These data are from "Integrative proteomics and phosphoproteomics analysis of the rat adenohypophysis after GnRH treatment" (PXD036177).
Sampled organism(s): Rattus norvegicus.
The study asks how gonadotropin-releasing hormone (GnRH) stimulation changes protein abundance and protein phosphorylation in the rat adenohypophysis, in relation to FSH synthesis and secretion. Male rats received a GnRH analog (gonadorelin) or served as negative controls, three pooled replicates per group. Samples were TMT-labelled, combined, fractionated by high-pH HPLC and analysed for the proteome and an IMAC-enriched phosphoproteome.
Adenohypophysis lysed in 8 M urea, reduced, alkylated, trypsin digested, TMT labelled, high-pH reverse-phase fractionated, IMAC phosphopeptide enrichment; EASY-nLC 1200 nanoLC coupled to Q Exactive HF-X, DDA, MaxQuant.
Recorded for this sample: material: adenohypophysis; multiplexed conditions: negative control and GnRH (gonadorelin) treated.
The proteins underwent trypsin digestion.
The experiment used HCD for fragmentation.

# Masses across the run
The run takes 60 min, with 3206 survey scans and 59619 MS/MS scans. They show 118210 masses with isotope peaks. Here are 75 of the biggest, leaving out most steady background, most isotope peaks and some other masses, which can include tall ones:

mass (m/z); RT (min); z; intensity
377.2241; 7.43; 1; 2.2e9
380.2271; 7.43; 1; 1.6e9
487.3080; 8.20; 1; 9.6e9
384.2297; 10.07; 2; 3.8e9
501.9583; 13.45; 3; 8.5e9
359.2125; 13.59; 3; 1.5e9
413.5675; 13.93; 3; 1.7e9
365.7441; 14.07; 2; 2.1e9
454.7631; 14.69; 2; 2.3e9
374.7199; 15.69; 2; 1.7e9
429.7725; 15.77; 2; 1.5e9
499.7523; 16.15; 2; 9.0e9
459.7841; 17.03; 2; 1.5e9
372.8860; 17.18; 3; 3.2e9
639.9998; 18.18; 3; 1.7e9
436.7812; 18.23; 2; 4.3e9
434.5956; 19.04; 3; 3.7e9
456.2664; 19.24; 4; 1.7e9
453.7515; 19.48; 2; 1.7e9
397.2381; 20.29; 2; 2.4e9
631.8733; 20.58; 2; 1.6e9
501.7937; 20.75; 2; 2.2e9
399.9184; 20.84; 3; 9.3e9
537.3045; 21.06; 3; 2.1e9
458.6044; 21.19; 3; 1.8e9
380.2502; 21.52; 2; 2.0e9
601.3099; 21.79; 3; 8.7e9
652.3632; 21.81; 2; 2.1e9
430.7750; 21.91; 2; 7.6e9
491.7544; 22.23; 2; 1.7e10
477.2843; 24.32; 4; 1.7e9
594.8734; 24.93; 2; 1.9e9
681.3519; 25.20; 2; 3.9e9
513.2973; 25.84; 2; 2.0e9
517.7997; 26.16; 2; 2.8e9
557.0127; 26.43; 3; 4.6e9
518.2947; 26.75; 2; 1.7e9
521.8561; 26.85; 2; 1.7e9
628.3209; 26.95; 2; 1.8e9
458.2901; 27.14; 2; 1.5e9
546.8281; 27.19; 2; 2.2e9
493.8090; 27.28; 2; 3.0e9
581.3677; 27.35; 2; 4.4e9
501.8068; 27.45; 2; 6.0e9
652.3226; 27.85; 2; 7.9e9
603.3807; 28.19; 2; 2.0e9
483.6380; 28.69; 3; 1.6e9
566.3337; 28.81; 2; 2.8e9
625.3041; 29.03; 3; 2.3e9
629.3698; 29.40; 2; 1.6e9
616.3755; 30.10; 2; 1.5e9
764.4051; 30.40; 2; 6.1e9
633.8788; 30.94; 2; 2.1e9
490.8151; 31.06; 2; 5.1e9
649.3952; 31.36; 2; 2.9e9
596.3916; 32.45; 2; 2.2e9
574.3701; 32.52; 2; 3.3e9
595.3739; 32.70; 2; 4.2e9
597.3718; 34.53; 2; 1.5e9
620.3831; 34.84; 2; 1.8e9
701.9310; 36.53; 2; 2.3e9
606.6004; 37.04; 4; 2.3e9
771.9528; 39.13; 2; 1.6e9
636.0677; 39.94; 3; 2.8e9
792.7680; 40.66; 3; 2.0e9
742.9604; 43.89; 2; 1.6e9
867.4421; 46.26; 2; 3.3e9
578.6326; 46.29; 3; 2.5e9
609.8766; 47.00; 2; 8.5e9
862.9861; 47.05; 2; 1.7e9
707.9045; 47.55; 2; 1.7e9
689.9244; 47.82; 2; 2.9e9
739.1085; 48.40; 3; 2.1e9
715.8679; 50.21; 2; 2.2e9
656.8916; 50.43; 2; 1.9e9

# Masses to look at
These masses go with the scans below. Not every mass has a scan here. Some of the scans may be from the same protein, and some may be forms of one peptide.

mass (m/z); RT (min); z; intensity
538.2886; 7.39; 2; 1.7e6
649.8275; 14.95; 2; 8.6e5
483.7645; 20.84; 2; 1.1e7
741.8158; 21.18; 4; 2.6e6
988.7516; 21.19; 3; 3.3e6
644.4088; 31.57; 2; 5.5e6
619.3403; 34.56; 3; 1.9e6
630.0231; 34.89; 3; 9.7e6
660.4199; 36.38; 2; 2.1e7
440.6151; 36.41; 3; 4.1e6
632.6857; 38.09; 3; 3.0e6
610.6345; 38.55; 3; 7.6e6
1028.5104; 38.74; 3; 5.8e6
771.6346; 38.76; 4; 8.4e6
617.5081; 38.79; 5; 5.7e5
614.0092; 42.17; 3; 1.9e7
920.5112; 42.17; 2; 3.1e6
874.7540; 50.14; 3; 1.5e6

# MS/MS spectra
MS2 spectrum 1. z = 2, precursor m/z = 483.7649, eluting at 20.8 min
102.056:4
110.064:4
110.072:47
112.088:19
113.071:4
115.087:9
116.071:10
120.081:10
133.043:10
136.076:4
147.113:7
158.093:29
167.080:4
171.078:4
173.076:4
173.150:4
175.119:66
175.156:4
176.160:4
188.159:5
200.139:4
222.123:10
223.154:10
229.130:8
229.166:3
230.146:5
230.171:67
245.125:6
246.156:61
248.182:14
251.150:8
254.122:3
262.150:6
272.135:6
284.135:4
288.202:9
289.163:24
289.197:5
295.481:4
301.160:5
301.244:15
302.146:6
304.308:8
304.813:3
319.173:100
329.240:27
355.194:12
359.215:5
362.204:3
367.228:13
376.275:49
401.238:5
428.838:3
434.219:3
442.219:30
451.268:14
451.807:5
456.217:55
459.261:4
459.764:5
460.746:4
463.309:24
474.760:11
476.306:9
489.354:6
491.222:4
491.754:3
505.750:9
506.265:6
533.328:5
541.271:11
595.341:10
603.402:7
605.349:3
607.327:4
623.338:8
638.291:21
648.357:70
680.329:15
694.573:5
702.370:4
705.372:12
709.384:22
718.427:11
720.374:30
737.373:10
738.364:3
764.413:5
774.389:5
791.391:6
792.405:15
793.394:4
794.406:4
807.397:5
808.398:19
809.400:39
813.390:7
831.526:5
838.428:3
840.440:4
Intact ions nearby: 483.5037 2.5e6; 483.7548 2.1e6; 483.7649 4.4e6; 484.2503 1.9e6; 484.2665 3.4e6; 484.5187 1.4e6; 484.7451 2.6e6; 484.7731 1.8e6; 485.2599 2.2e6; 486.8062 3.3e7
Rank 1: [TMT6plex]-VFGDGSR, 0.98
What each peak is: 112.088 Imm-R-NH3, 120.081 Imm-F, 158.093 y(1)-NH3, 175.119 y(1), 230.171 cleaved tag, 245.125 y(2)-NH3, 262.150 y(2), 301.160 y(3)-H2O, 301.244 a(1), 302.146 y(3)-NH3, 319.173 y(3), 329.240 b(1), 474.760 p-H2O++, 476.306 b(2), 491.222 y(5), 533.328 b(3), 638.291 y(6), 648.357 b(4), 705.372 b(5), 764.413 a(6), 792.405 b(6)

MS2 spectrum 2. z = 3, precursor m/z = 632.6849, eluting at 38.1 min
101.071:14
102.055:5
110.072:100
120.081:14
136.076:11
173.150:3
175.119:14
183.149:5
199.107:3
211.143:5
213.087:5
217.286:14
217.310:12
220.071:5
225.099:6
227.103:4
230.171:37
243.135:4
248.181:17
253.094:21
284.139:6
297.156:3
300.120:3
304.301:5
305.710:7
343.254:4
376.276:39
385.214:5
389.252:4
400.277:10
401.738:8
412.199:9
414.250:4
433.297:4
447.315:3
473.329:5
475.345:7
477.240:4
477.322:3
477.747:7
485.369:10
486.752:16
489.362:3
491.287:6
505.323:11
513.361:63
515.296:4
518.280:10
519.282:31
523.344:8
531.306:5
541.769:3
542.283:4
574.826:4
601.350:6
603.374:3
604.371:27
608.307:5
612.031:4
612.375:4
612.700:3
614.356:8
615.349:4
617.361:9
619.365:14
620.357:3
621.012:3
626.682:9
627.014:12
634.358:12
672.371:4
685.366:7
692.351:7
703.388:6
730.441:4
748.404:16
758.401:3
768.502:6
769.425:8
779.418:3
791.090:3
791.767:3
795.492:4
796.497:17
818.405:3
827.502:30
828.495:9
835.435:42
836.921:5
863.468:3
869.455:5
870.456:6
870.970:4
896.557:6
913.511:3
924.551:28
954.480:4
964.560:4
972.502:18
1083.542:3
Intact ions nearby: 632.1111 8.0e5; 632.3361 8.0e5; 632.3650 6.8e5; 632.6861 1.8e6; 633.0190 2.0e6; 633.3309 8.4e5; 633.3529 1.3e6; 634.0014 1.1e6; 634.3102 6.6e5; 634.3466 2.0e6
Rank 1: [TMT6plex]-LGIPWQHSENEK[TMT6plex], 0.99
What each peak is: 101.071 Imm-Q, 102.055 Imm-E, 110.072 Imm-H, 183.149 int IP-CO, 211.143 int IP, 225.099 int HS, 230.171 cleaved tag, 284.139 int PW, 343.254 b(1), 376.276 y(1), 400.277 b(2), 412.199 int PWQ, 477.747 y(6)-H2O++, 485.369 a(3), 486.752 y(6)++, 505.323 y(2), 513.361 b(3), 531.306 b(7)++, 541.769 y(7)-H2O++, 574.826 b(8)++, 601.350 y(3)-H2O, 619.365 y(3), 626.682 p-H2O+++, 627.014 p-NH3+++, 692.351 y(9)++, 748.404 y(4), 768.502 a(5), 796.497 b(5), 818.405 y(5)-NH3, 835.435 y(5), 896.557 a(6), 924.551 b(6), 954.480 y(6)-H2O, 972.502 y(6), 1083.542 y(7)-NH3

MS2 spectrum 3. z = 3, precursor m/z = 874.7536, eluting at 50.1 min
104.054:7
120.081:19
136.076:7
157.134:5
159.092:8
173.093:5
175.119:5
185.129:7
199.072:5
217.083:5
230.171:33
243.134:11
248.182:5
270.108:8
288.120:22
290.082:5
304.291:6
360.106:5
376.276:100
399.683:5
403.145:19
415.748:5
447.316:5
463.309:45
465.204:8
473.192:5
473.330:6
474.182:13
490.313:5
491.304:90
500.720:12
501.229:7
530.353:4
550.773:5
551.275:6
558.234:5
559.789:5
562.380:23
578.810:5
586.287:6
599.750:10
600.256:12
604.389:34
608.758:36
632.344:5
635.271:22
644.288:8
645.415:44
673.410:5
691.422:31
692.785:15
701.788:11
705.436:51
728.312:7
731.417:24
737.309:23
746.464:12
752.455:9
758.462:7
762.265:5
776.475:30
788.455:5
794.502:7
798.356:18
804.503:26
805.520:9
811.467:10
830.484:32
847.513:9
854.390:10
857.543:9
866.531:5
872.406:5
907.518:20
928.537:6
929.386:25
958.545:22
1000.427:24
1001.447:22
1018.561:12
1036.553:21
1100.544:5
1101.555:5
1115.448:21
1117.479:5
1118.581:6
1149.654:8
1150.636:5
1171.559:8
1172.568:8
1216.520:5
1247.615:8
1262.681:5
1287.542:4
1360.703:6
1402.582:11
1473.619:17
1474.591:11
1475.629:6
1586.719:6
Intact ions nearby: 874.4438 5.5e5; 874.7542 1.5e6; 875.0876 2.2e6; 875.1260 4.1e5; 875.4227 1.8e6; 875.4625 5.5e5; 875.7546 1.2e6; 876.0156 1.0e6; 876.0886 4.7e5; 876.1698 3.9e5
Rank 1: [TMT6plex]-YM[Oxidation]EEMADTADAIEMATLDK[TMT6plex], 0.99
What each peak is: 104.054 Imm-M, 136.076 Imm-Y, 230.171 cleaved tag, 270.108 int ADT-H2O, 288.120 int ADT, 376.276 y(1), 403.145 int DTAD, 491.304 y(2), 604.389 y(3), 705.436 y(4), 758.462 y(5)-H2O, 776.475 y(5), 798.356 b(4), 907.518 y(6), 929.386 b(5), 1000.427 b(6), 1018.561 y(7)-H2O, 1036.553 y(7), 1115.448 b(7), 1149.654 y(8), 1216.520 b(8), 1287.542 b(9), 1402.582 b(10), 1473.619 b(11), 1586.719 b(12)

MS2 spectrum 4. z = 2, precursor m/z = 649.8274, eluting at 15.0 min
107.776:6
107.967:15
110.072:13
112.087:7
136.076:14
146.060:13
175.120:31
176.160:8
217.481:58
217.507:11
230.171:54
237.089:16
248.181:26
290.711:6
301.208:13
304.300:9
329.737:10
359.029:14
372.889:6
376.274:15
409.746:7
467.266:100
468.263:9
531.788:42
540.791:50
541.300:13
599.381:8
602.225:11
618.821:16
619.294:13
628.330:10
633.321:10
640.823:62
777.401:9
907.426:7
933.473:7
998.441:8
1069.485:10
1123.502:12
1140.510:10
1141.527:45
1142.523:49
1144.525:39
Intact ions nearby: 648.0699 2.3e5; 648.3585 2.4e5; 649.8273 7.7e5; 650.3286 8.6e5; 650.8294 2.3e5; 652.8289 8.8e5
Rank 1: no peptide assigned

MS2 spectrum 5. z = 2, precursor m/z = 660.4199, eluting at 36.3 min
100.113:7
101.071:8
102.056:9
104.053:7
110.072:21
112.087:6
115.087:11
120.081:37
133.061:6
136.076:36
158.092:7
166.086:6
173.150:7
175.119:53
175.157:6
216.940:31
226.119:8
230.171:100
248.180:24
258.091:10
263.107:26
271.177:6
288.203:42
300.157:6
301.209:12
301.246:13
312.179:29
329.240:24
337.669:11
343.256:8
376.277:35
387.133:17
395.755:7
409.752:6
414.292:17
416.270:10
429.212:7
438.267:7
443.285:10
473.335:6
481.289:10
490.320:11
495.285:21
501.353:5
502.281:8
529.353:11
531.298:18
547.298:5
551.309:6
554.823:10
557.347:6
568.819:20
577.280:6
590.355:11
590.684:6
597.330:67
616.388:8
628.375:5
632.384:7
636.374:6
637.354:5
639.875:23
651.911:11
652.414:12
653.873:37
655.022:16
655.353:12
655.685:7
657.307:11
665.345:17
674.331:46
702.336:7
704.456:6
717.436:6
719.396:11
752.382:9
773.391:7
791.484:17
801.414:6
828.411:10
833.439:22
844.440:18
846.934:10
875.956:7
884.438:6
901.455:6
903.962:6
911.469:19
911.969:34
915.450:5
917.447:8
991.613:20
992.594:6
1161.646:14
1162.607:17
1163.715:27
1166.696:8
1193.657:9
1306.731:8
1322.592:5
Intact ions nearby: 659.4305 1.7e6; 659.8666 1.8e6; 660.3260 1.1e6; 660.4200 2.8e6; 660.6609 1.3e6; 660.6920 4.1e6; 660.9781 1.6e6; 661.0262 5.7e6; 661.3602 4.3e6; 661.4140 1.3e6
Rank 1: [TMT6plex]-VSISTLNK[TMT6plex], 0.90
What each peak is: 230.171 cleaved tag, 301.246 a(1), 329.240 b(1), 376.277 y(1), 416.270 b(2), 490.320 y(2), 529.353 b(3), 616.388 b(4), 651.911 p-NH3++, 652.414 p-NH3++ 13C, 704.456 y(4), 717.436 b(5), 791.484 y(5)
Apparently also in the isolation window: [TMT6plex]-K[TMT6plex]AC[Carbamidomethyl]GNFGIPC[Carbamidomethyl]ELR [z=3] - 175.119 y(1), 288.203 y(2), 577.280 y(4), 674.331 y(5), 844.440 y(7), 1193.657 b(7), 1306.731 b(8)

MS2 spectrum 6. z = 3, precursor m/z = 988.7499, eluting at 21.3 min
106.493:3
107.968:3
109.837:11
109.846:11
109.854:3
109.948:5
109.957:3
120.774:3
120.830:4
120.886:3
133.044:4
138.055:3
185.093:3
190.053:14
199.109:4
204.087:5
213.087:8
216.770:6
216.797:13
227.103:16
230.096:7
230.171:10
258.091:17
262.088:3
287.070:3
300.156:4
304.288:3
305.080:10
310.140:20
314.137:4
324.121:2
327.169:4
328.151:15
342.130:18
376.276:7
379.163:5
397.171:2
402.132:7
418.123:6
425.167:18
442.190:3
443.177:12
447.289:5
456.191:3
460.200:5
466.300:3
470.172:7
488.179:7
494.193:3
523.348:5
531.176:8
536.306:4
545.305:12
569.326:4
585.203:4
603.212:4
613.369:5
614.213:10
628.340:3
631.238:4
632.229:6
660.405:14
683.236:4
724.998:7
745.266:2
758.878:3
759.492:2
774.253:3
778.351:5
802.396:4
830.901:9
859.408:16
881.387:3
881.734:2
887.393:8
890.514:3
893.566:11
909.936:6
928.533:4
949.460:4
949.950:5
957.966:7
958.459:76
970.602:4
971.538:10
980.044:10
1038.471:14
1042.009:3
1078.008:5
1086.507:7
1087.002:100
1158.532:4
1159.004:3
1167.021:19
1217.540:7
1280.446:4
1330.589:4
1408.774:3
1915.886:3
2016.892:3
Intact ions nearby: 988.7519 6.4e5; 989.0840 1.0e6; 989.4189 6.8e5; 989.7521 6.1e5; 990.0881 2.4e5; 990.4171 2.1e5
Rank 1: [Acetyl]-M[Oxidation]DPETC[Carbamidomethyl]PC[Carbamidomethyl]PTGGSC[Carbamidomethyl]TC[Carbamidomethyl]SDK[TMT6plex]C[Carbamidomethyl]K[TMT6plex], 0.99
What each peak is: 133.044 Imm-C(cam), 185.093 int DP-CO, 190.053 b(1), 199.109 int PT, 213.087 int DP, 227.103 int PE, 230.096 int C[Carbamidomethyl]P-CO, 230.171 cleaved tag, 258.091 int C[Carbamidomethyl]P, 262.088 int TC[Carbamidomethyl], 287.070 b(2)-H2O, 305.080 b(2), 310.140 int PET-H2O, 324.121 int DPE-H2O, 328.151 int PET, 342.130 int DPE, 376.276 y(1), 402.132 b(3), 418.123 int C[Carbamidomethyl]PC[Carbamidomethyl], 443.177 int DPET, 447.289 y(3)++, 456.191 int PC[Carbamidomethyl]PT, 488.179 int PETC[Carbamidomethyl], 531.176 b(4), 536.306 y(2), 614.213 b(5)-H2O, 628.340 y(6)++, 632.229 b(5), 745.266 int PETC[Carbamidomethyl]PC[Carbamidomethyl], 758.878 y(8)++, 774.253 b(6)-H2O, 802.396 y(9)++, 830.901 y(10)++, 859.408 y(11)++, 887.393 y(19)+++, 893.566 y(3), 909.936 y(12)++, 949.460 y(13)-H2O++, 949.950 y(13)-NH3++, 958.459 y(13)++, 1038.471 y(14)++, 1078.008 y(15)-H2O++, 1087.002 y(15)++, 1167.021 y(16)++, 1217.540 y(17)++, 1330.589 y(19)++, 1915.886 y(13)

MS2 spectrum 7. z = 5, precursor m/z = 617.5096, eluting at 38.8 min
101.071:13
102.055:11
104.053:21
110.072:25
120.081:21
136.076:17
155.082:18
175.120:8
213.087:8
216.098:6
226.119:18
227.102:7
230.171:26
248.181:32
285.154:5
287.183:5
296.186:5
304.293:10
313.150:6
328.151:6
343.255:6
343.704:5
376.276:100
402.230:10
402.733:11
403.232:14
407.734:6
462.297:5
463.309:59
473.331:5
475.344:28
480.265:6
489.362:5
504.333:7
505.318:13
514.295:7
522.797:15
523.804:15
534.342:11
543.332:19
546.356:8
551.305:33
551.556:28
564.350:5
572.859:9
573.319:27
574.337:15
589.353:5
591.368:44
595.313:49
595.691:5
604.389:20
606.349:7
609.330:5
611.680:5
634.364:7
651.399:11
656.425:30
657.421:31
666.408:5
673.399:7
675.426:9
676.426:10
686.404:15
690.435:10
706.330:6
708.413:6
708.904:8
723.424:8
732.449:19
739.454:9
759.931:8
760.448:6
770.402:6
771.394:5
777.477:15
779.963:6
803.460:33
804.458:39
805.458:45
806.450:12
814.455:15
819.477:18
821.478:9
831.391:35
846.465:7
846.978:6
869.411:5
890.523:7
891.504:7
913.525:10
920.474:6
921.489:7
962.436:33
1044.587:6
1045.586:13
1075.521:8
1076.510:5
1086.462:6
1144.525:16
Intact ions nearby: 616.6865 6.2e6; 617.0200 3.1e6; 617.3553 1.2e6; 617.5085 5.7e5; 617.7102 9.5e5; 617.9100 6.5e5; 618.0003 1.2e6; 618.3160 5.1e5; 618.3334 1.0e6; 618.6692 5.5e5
Rank 1: [TMT6plex]-QSQIQVFEDGADTTSPETPDSSASK[TMT6plex], 0.85 or [TMT6plex]-QSQIQVFEDGADTTSPETDPSSASK[TMT6plex], 0.05
What each peak is for the first candidate: 101.071 Imm-Q, 102.055 Imm-E, 120.081 Imm-F, 230.171 cleaved tag, 376.276 y(1), 463.309 y(2), 534.342 y(3), 573.319 b(3), 686.404 b(4), 708.413 y(5), 814.455 b(5), 913.525 b(6), 920.474 y(7)

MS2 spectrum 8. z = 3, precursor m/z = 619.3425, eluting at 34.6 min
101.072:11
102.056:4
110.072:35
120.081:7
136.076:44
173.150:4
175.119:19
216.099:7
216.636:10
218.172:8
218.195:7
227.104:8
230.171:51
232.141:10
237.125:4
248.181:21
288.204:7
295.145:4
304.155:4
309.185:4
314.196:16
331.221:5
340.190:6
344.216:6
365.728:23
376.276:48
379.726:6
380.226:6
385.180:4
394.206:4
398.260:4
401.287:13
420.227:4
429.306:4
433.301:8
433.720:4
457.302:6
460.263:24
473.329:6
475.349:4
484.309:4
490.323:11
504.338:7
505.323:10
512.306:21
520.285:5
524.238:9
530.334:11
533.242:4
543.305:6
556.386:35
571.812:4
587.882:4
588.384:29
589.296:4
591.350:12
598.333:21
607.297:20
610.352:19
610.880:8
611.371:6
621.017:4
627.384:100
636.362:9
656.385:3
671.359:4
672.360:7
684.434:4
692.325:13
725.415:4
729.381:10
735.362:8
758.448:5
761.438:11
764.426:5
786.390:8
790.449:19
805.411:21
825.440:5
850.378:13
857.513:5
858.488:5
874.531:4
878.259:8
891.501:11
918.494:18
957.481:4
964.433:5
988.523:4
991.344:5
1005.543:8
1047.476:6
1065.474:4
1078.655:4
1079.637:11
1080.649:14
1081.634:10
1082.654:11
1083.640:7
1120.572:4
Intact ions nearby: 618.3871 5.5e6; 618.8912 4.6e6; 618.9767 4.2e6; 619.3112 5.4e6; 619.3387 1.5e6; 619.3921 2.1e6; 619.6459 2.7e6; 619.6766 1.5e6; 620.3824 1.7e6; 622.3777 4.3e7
Rank 1: [TMT6plex]-QSC[Carbamidomethyl]SILISTM[Oxidation]NK[TMT6plex], 0.90
What each peak is: 101.072 Imm-Q, 230.171 cleaved tag, 376.276 y(1), 490.323 y(2), 692.325 b(4), 761.438 y(5)-CH4SO, 805.411 b(5), 825.440 y(5), 918.494 b(6)

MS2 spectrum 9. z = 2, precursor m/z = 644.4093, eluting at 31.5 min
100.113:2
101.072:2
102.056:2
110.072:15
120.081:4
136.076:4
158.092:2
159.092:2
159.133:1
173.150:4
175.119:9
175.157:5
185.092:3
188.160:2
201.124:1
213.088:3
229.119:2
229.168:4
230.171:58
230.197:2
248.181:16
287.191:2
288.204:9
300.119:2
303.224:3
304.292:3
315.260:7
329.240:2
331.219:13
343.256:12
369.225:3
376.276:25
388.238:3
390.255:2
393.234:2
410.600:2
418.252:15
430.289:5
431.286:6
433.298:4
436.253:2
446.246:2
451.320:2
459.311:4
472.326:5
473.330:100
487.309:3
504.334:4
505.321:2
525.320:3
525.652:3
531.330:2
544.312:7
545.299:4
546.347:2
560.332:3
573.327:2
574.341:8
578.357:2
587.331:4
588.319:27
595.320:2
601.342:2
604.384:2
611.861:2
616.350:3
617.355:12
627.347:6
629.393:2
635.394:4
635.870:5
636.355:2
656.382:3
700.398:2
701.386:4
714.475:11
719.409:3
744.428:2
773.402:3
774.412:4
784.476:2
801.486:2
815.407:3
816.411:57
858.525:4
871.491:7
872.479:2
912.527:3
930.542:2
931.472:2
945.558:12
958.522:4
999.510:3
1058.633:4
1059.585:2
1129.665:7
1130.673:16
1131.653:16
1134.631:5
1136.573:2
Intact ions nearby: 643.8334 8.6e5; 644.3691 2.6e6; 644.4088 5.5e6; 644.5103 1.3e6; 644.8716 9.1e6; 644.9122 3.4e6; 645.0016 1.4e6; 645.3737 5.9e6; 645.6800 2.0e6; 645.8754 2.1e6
Rank 1: [TMT6plex]-ISGSPLQK[TMT6plex], 0.98
What each peak is: 101.072 Imm-Q, 230.171 cleaved tag, 315.260 a(1), 343.256 b(1), 376.276 y(1), 430.289 b(2), 459.311 a(3), 487.309 b(3), 504.334 y(2), 546.347 a(4), 574.341 b(4), 635.394 p-H2O++, 714.475 y(4), 784.476 b(6), 858.525 y(6), 912.527 b(7), 945.558 y(7)

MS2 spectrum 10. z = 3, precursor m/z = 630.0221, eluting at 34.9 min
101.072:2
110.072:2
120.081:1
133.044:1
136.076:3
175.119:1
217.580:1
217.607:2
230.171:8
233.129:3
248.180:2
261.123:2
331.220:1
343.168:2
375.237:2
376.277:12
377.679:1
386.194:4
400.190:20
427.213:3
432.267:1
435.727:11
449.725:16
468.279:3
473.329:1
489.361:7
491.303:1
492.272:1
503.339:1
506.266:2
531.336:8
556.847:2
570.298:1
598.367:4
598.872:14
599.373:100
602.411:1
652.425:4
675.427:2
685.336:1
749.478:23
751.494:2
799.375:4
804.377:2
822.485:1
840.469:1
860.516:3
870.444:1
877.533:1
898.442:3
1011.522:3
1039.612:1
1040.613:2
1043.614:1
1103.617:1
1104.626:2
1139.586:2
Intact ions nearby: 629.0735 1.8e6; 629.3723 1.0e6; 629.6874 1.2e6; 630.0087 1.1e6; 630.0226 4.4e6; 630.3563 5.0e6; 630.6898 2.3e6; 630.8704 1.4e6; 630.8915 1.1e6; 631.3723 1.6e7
Rank 1: [TMT6plex]-THC[Carbamidomethyl]GNVLQPYLK[TMT6plex], 0.99
What each peak is: 101.072 Imm-Q, 110.072 Imm-H, 133.044 Imm-C(cam), 136.076 Imm-Y, 230.171 cleaved tag, 331.220 b(1), 343.168 b(4)++, 375.237 y(4)++, 376.277 y(1), 400.190 b(5)++, 449.725 b(6)++, 468.279 b(2), 489.361 y(2), 506.266 b(7)++, 570.298 b(8)++, 652.425 y(3), 685.336 b(4), 749.478 y(4), 799.375 b(5), 860.516 y(5)-NH3, 870.444 a(6), 877.533 y(5), 898.442 b(6), 1011.522 b(7), 1139.586 b(8)

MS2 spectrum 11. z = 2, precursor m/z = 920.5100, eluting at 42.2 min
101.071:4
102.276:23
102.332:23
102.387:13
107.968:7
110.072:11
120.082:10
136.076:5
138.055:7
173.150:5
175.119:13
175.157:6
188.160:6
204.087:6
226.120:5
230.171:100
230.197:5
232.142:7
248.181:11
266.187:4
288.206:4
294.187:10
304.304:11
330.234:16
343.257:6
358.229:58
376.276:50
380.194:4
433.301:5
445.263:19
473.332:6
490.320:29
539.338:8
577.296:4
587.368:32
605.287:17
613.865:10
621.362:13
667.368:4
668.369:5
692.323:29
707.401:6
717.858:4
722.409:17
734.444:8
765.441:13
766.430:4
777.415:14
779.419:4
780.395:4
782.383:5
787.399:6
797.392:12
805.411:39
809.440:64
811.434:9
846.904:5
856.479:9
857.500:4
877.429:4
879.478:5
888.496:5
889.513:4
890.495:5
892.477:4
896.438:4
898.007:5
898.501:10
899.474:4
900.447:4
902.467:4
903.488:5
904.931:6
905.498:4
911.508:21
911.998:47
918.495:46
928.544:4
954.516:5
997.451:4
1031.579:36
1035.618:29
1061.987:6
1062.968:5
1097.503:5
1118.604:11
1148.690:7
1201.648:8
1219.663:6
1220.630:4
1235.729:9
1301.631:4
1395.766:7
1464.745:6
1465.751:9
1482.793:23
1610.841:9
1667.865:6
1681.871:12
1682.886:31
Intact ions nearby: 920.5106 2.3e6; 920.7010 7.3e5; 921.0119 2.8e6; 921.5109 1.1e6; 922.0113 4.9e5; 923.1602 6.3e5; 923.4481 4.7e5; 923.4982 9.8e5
Against scan 8, this peptide measures about 16.00 Da lighter. Shared peaks include scan 8's b(4), b(5), b(6), y(1) and y(2). Shifted by that mass: scan 8's y(5) to 809.440.
Rank 1: [TMT6plex]-QSC[Carbamidomethyl]SILISTMNK[TMT6plex], 0.99
What each peak is: 101.071 Imm-Q, 230.171 cleaved tag, 330.234 a(1), 358.229 b(1), 376.276 y(1), 445.263 b(2), 490.320 y(2), 577.296 a(3), 605.287 b(3), 621.362 y(3), 692.323 b(4), 722.409 y(4), 777.415 a(5), 787.399 b(5)-H2O, 805.411 b(5), 809.440 y(5), 890.495 a(6), 905.498 y(6)-NH3, 911.508 p-H2O++, 911.998 p-NH3++, 918.495 b(6), 1031.579 b(7), 1035.618 y(7), 1118.604 b(8), 1148.690 y(8), 1201.648 b(9)-H2O, 1219.663 b(9), 1235.729 y(9), 1395.766 y(10), 1464.745 b(11), 1465.751 y(11)-NH3, 1482.793 y(11)

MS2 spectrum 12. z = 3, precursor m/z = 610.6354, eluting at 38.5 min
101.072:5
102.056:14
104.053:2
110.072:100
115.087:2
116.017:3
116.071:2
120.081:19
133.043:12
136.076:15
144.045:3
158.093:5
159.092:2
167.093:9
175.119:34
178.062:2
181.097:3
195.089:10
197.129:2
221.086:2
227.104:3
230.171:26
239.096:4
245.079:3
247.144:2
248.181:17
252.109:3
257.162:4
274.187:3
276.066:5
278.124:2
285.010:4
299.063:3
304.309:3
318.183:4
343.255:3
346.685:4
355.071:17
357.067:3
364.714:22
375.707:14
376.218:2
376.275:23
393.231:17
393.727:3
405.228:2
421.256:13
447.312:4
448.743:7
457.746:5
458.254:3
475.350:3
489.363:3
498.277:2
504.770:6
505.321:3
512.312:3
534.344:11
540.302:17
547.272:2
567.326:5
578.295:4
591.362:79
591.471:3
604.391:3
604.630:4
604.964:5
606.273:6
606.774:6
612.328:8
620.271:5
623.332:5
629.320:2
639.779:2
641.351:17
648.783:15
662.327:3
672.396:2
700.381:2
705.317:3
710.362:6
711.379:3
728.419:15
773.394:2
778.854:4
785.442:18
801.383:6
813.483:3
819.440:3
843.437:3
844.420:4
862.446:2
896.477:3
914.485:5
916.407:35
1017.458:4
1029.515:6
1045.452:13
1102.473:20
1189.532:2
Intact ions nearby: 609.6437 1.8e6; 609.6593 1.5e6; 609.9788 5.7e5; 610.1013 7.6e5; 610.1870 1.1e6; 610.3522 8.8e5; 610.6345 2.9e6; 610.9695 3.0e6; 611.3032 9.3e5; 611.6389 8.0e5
Rank 1: [TMT6plex]-YFTC[Carbamidomethyl]DEGHGIFVR, 0.99
What each peak is: 102.056 Imm-E, 110.072 Imm-H, 120.081 Imm-F, 133.043 Imm-C(cam), 136.076 Imm-Y, 158.093 y(1)-NH3, 167.093 int GH-CO, 175.119 y(1), 195.089 int GH, 230.171 cleaved tag, 245.079 int DE, 247.144 int FV, 252.109 int GHG, 257.162 y(2)-NH3, 274.187 y(2), 276.066 int C[Carbamidomethyl]D, 318.183 int GIF, 364.714 y(6)++, 393.231 b(1), 421.256 y(3), 448.743 y(8)-H2O++, 457.746 y(8)++, 512.312 a(2), 534.344 y(4), 540.302 b(2), 591.362 y(5), 604.630 p-H2O+++, 604.964 p-NH3+++, 620.271 b(8)++, 639.779 b(9)-H2O++, 641.351 b(3), 648.783 b(9)++, 705.317 b(10)++, 728.419 y(6), 778.854 b(11)++, 785.442 y(7), 801.383 b(4), 896.477 y(8)-H2O, 914.485 y(8), 916.407 b(5), 1017.458 a(6), 1029.515 y(9), 1045.452 b(6), 1102.473 b(7), 1189.532 y(10)

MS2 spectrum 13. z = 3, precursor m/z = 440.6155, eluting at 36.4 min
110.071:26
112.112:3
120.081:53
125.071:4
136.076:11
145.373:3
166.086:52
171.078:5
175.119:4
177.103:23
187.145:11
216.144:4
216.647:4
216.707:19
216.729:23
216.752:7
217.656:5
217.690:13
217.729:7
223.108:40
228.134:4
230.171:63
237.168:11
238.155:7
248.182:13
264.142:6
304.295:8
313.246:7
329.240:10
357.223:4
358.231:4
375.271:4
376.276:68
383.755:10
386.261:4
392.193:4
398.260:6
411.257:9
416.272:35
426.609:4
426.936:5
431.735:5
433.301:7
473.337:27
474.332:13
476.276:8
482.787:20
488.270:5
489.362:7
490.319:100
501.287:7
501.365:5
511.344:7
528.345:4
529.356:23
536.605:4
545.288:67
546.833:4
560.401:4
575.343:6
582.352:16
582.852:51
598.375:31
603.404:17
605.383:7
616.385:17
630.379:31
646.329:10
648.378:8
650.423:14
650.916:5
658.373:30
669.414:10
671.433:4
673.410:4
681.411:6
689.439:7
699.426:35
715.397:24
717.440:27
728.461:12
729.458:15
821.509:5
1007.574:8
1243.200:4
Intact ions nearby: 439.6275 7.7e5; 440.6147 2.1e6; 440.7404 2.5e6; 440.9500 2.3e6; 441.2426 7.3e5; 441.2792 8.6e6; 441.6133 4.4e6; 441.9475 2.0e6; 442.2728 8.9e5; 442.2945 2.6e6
The same neutral mass as scan 5, at another charge and at about the same time. The peaks in common include that scan's b(1), b(2), b(3), b(4), b(5), y(1) and y(2).
Rank 1: [TMT6plex]-VSISTLNK[TMT6plex], 0.99
What each peak is: 230.171 cleaved tag, 329.240 b(1), 376.276 y(1), 398.260 b(2)-H2O, 416.272 b(2), 490.319 y(2), 501.365 a(3), 511.344 b(3)-H2O, 529.356 b(3), 598.375 b(4)-H2O, 603.404 y(3), 616.385 b(4), 689.439 a(5), 699.426 b(5)-H2O, 717.440 b(5)

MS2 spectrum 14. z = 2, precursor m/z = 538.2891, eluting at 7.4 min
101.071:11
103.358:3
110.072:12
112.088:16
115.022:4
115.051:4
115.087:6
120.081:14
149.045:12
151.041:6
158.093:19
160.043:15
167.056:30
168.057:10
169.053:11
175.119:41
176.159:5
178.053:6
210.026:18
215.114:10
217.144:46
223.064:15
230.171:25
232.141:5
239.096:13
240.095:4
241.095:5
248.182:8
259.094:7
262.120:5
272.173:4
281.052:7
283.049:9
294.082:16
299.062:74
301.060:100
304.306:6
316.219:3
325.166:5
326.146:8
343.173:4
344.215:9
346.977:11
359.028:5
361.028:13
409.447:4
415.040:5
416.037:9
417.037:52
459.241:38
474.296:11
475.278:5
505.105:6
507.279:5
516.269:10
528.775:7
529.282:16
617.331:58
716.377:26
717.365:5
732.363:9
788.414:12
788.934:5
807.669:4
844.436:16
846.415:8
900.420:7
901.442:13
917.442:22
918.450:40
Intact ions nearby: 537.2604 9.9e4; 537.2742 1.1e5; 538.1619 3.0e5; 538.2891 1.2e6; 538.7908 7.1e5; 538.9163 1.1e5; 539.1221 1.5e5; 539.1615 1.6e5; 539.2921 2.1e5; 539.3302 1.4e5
Rank 1: [TMT6plex]-NDGTVQGR, 0.99
What each peak is: 101.071 Imm-Q, 112.088 Imm-R-NH3, 158.093 y(1)-NH3, 175.119 y(1), 215.114 y(2)-NH3, 230.171 cleaved tag, 232.141 y(2), 316.219 a(1), 343.173 y(3)-NH3, 344.215 b(1), 459.241 b(2), 516.269 b(3), 529.282 p-H2O++, 617.331 y(6), 716.377 b(5), 732.363 y(7), 844.436 b(6)

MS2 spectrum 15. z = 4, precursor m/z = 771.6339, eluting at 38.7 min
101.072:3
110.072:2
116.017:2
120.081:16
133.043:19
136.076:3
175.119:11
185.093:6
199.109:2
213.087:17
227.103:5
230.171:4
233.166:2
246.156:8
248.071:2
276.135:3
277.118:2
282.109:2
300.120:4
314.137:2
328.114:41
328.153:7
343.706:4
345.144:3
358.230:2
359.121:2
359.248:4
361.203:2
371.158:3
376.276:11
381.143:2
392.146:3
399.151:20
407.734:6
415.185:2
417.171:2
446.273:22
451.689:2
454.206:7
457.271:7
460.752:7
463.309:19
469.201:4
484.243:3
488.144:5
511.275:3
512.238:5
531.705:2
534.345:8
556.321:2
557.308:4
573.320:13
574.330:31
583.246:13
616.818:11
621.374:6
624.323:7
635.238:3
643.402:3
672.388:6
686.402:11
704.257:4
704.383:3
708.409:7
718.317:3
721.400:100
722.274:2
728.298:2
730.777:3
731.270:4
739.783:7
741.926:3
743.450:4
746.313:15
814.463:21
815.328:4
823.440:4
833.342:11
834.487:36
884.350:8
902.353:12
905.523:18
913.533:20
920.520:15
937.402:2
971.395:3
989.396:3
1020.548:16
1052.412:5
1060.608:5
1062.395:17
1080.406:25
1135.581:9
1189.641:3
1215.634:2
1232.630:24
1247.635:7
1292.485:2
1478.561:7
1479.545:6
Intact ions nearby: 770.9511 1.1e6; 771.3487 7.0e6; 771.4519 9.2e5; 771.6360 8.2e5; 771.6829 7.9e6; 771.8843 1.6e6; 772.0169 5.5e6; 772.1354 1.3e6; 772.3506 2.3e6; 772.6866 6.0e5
The same neutral mass as scan 7, in a different charge state and at about the same time. The peaks in common include scan 7's b(3), b(4), b(5), b(6), y(1), y(2), y(3) and y(5).
Rank 1: [TMT6plex]-QSQIQVFEDGADTTSPETPDSSASK[TMT6plex], 0.99
What each peak is: 101.072 Imm-Q, 120.081 Imm-F, 230.171 cleaved tag, 282.109 int PDS-H2O, 300.120 int PDS, 314.137 int SPE, 328.153 int PET, 358.230 b(1), 359.121 int DGAD, 359.248 y(1)-NH3, 376.276 y(1), 392.146 int FED, 415.185 int TSPE, 460.752 y(7)++, 463.309 y(2), 511.275 y(8)++, 534.345 y(3), 573.320 b(3), 621.374 y(4), 624.323 y(10)++, 686.402 b(4), 708.409 y(5), 814.463 b(5), 823.440 y(6), 913.533 b(6), 1060.608 b(7), 1189.641 b(8), 1247.635 y(10)

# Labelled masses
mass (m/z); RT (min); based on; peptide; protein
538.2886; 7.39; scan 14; [TMT6plex]-NDGTVQGR; Dctn1
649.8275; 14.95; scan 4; no label; -
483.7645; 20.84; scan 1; [TMT6plex]-VFGDGSR; Ina
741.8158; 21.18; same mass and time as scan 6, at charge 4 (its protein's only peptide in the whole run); [Acetyl]-M[Oxidation]DPETC[Carbamidomethyl]PC[Carbamidomethyl]PTGGSC[Carbamidomethyl]TC[Carbamidomethyl]SDK[TMT6plex]C[Carbamidomethyl]K[TMT6plex]; Mt3 (rests on one peptide)
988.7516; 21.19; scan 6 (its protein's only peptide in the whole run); [Acetyl]-M[Oxidation]DPETC[Carbamidomethyl]PC[Carbamidomethyl]PTGGSC[Carbamidomethyl]TC[Carbamidomethyl]SDK[TMT6plex]C[Carbamidomethyl]K[TMT6plex]; Mt3 (rests on one peptide)
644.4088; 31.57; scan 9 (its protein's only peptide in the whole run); [TMT6plex]-ISGSPLQK[TMT6plex]; Mphosph10 (rests on one peptide)
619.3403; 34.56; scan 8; [TMT6plex]-QSC[Carbamidomethyl]SILISTM[Oxidation]NK[TMT6plex]; Dctn1
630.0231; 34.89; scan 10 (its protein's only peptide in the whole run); [TMT6plex]-THC[Carbamidomethyl]GNVLQPYLK[TMT6plex]; Phyhip (rests on one peptide)
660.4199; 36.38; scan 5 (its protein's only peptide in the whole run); [TMT6plex]-VSISTLNK[TMT6plex]; Negr1 (rests on one peptide)
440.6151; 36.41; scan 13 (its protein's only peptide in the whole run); [TMT6plex]-VSISTLNK[TMT6plex]; Negr1 (rests on one peptide)
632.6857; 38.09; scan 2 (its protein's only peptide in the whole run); [TMT6plex]-LGIPWQHSENEK[TMT6plex]; Gna12 (rests on one peptide)
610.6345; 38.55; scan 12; [TMT6plex]-YFTC[Carbamidomethyl]DEGHGIFVR; Dctn1
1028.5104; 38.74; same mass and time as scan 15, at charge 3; [TMT6plex]-QSQIQVFEDGADTTSPETPDSSASK[TMT6plex]; Dctn1
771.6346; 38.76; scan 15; [TMT6plex]-QSQIQVFEDGADTTSPETPDSSASK[TMT6plex]; Dctn1
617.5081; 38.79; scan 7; [TMT6plex]-QSQIQVFEDGADTTSPETPDSSASK[TMT6plex]; Dctn1
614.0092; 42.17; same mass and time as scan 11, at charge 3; [TMT6plex]-QSC[Carbamidomethyl]SILISTMNK[TMT6plex]; Dctn1
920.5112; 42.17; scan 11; [TMT6plex]-QSC[Carbamidomethyl]SILISTMNK[TMT6plex]; Dctn1
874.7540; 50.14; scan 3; [TMT6plex]-YM[Oxidation]EEMADTADAIEMATLDK[TMT6plex]; Dctn1

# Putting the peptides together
- Scans 3, 7, 8, 11, 12, 14 and 15: 5 peptides of Dynactin subunit 1 (Dctn1, P28023). These scans cover residues 69-76, 78-115, 292-310 and 890-901 of its 1280 residues.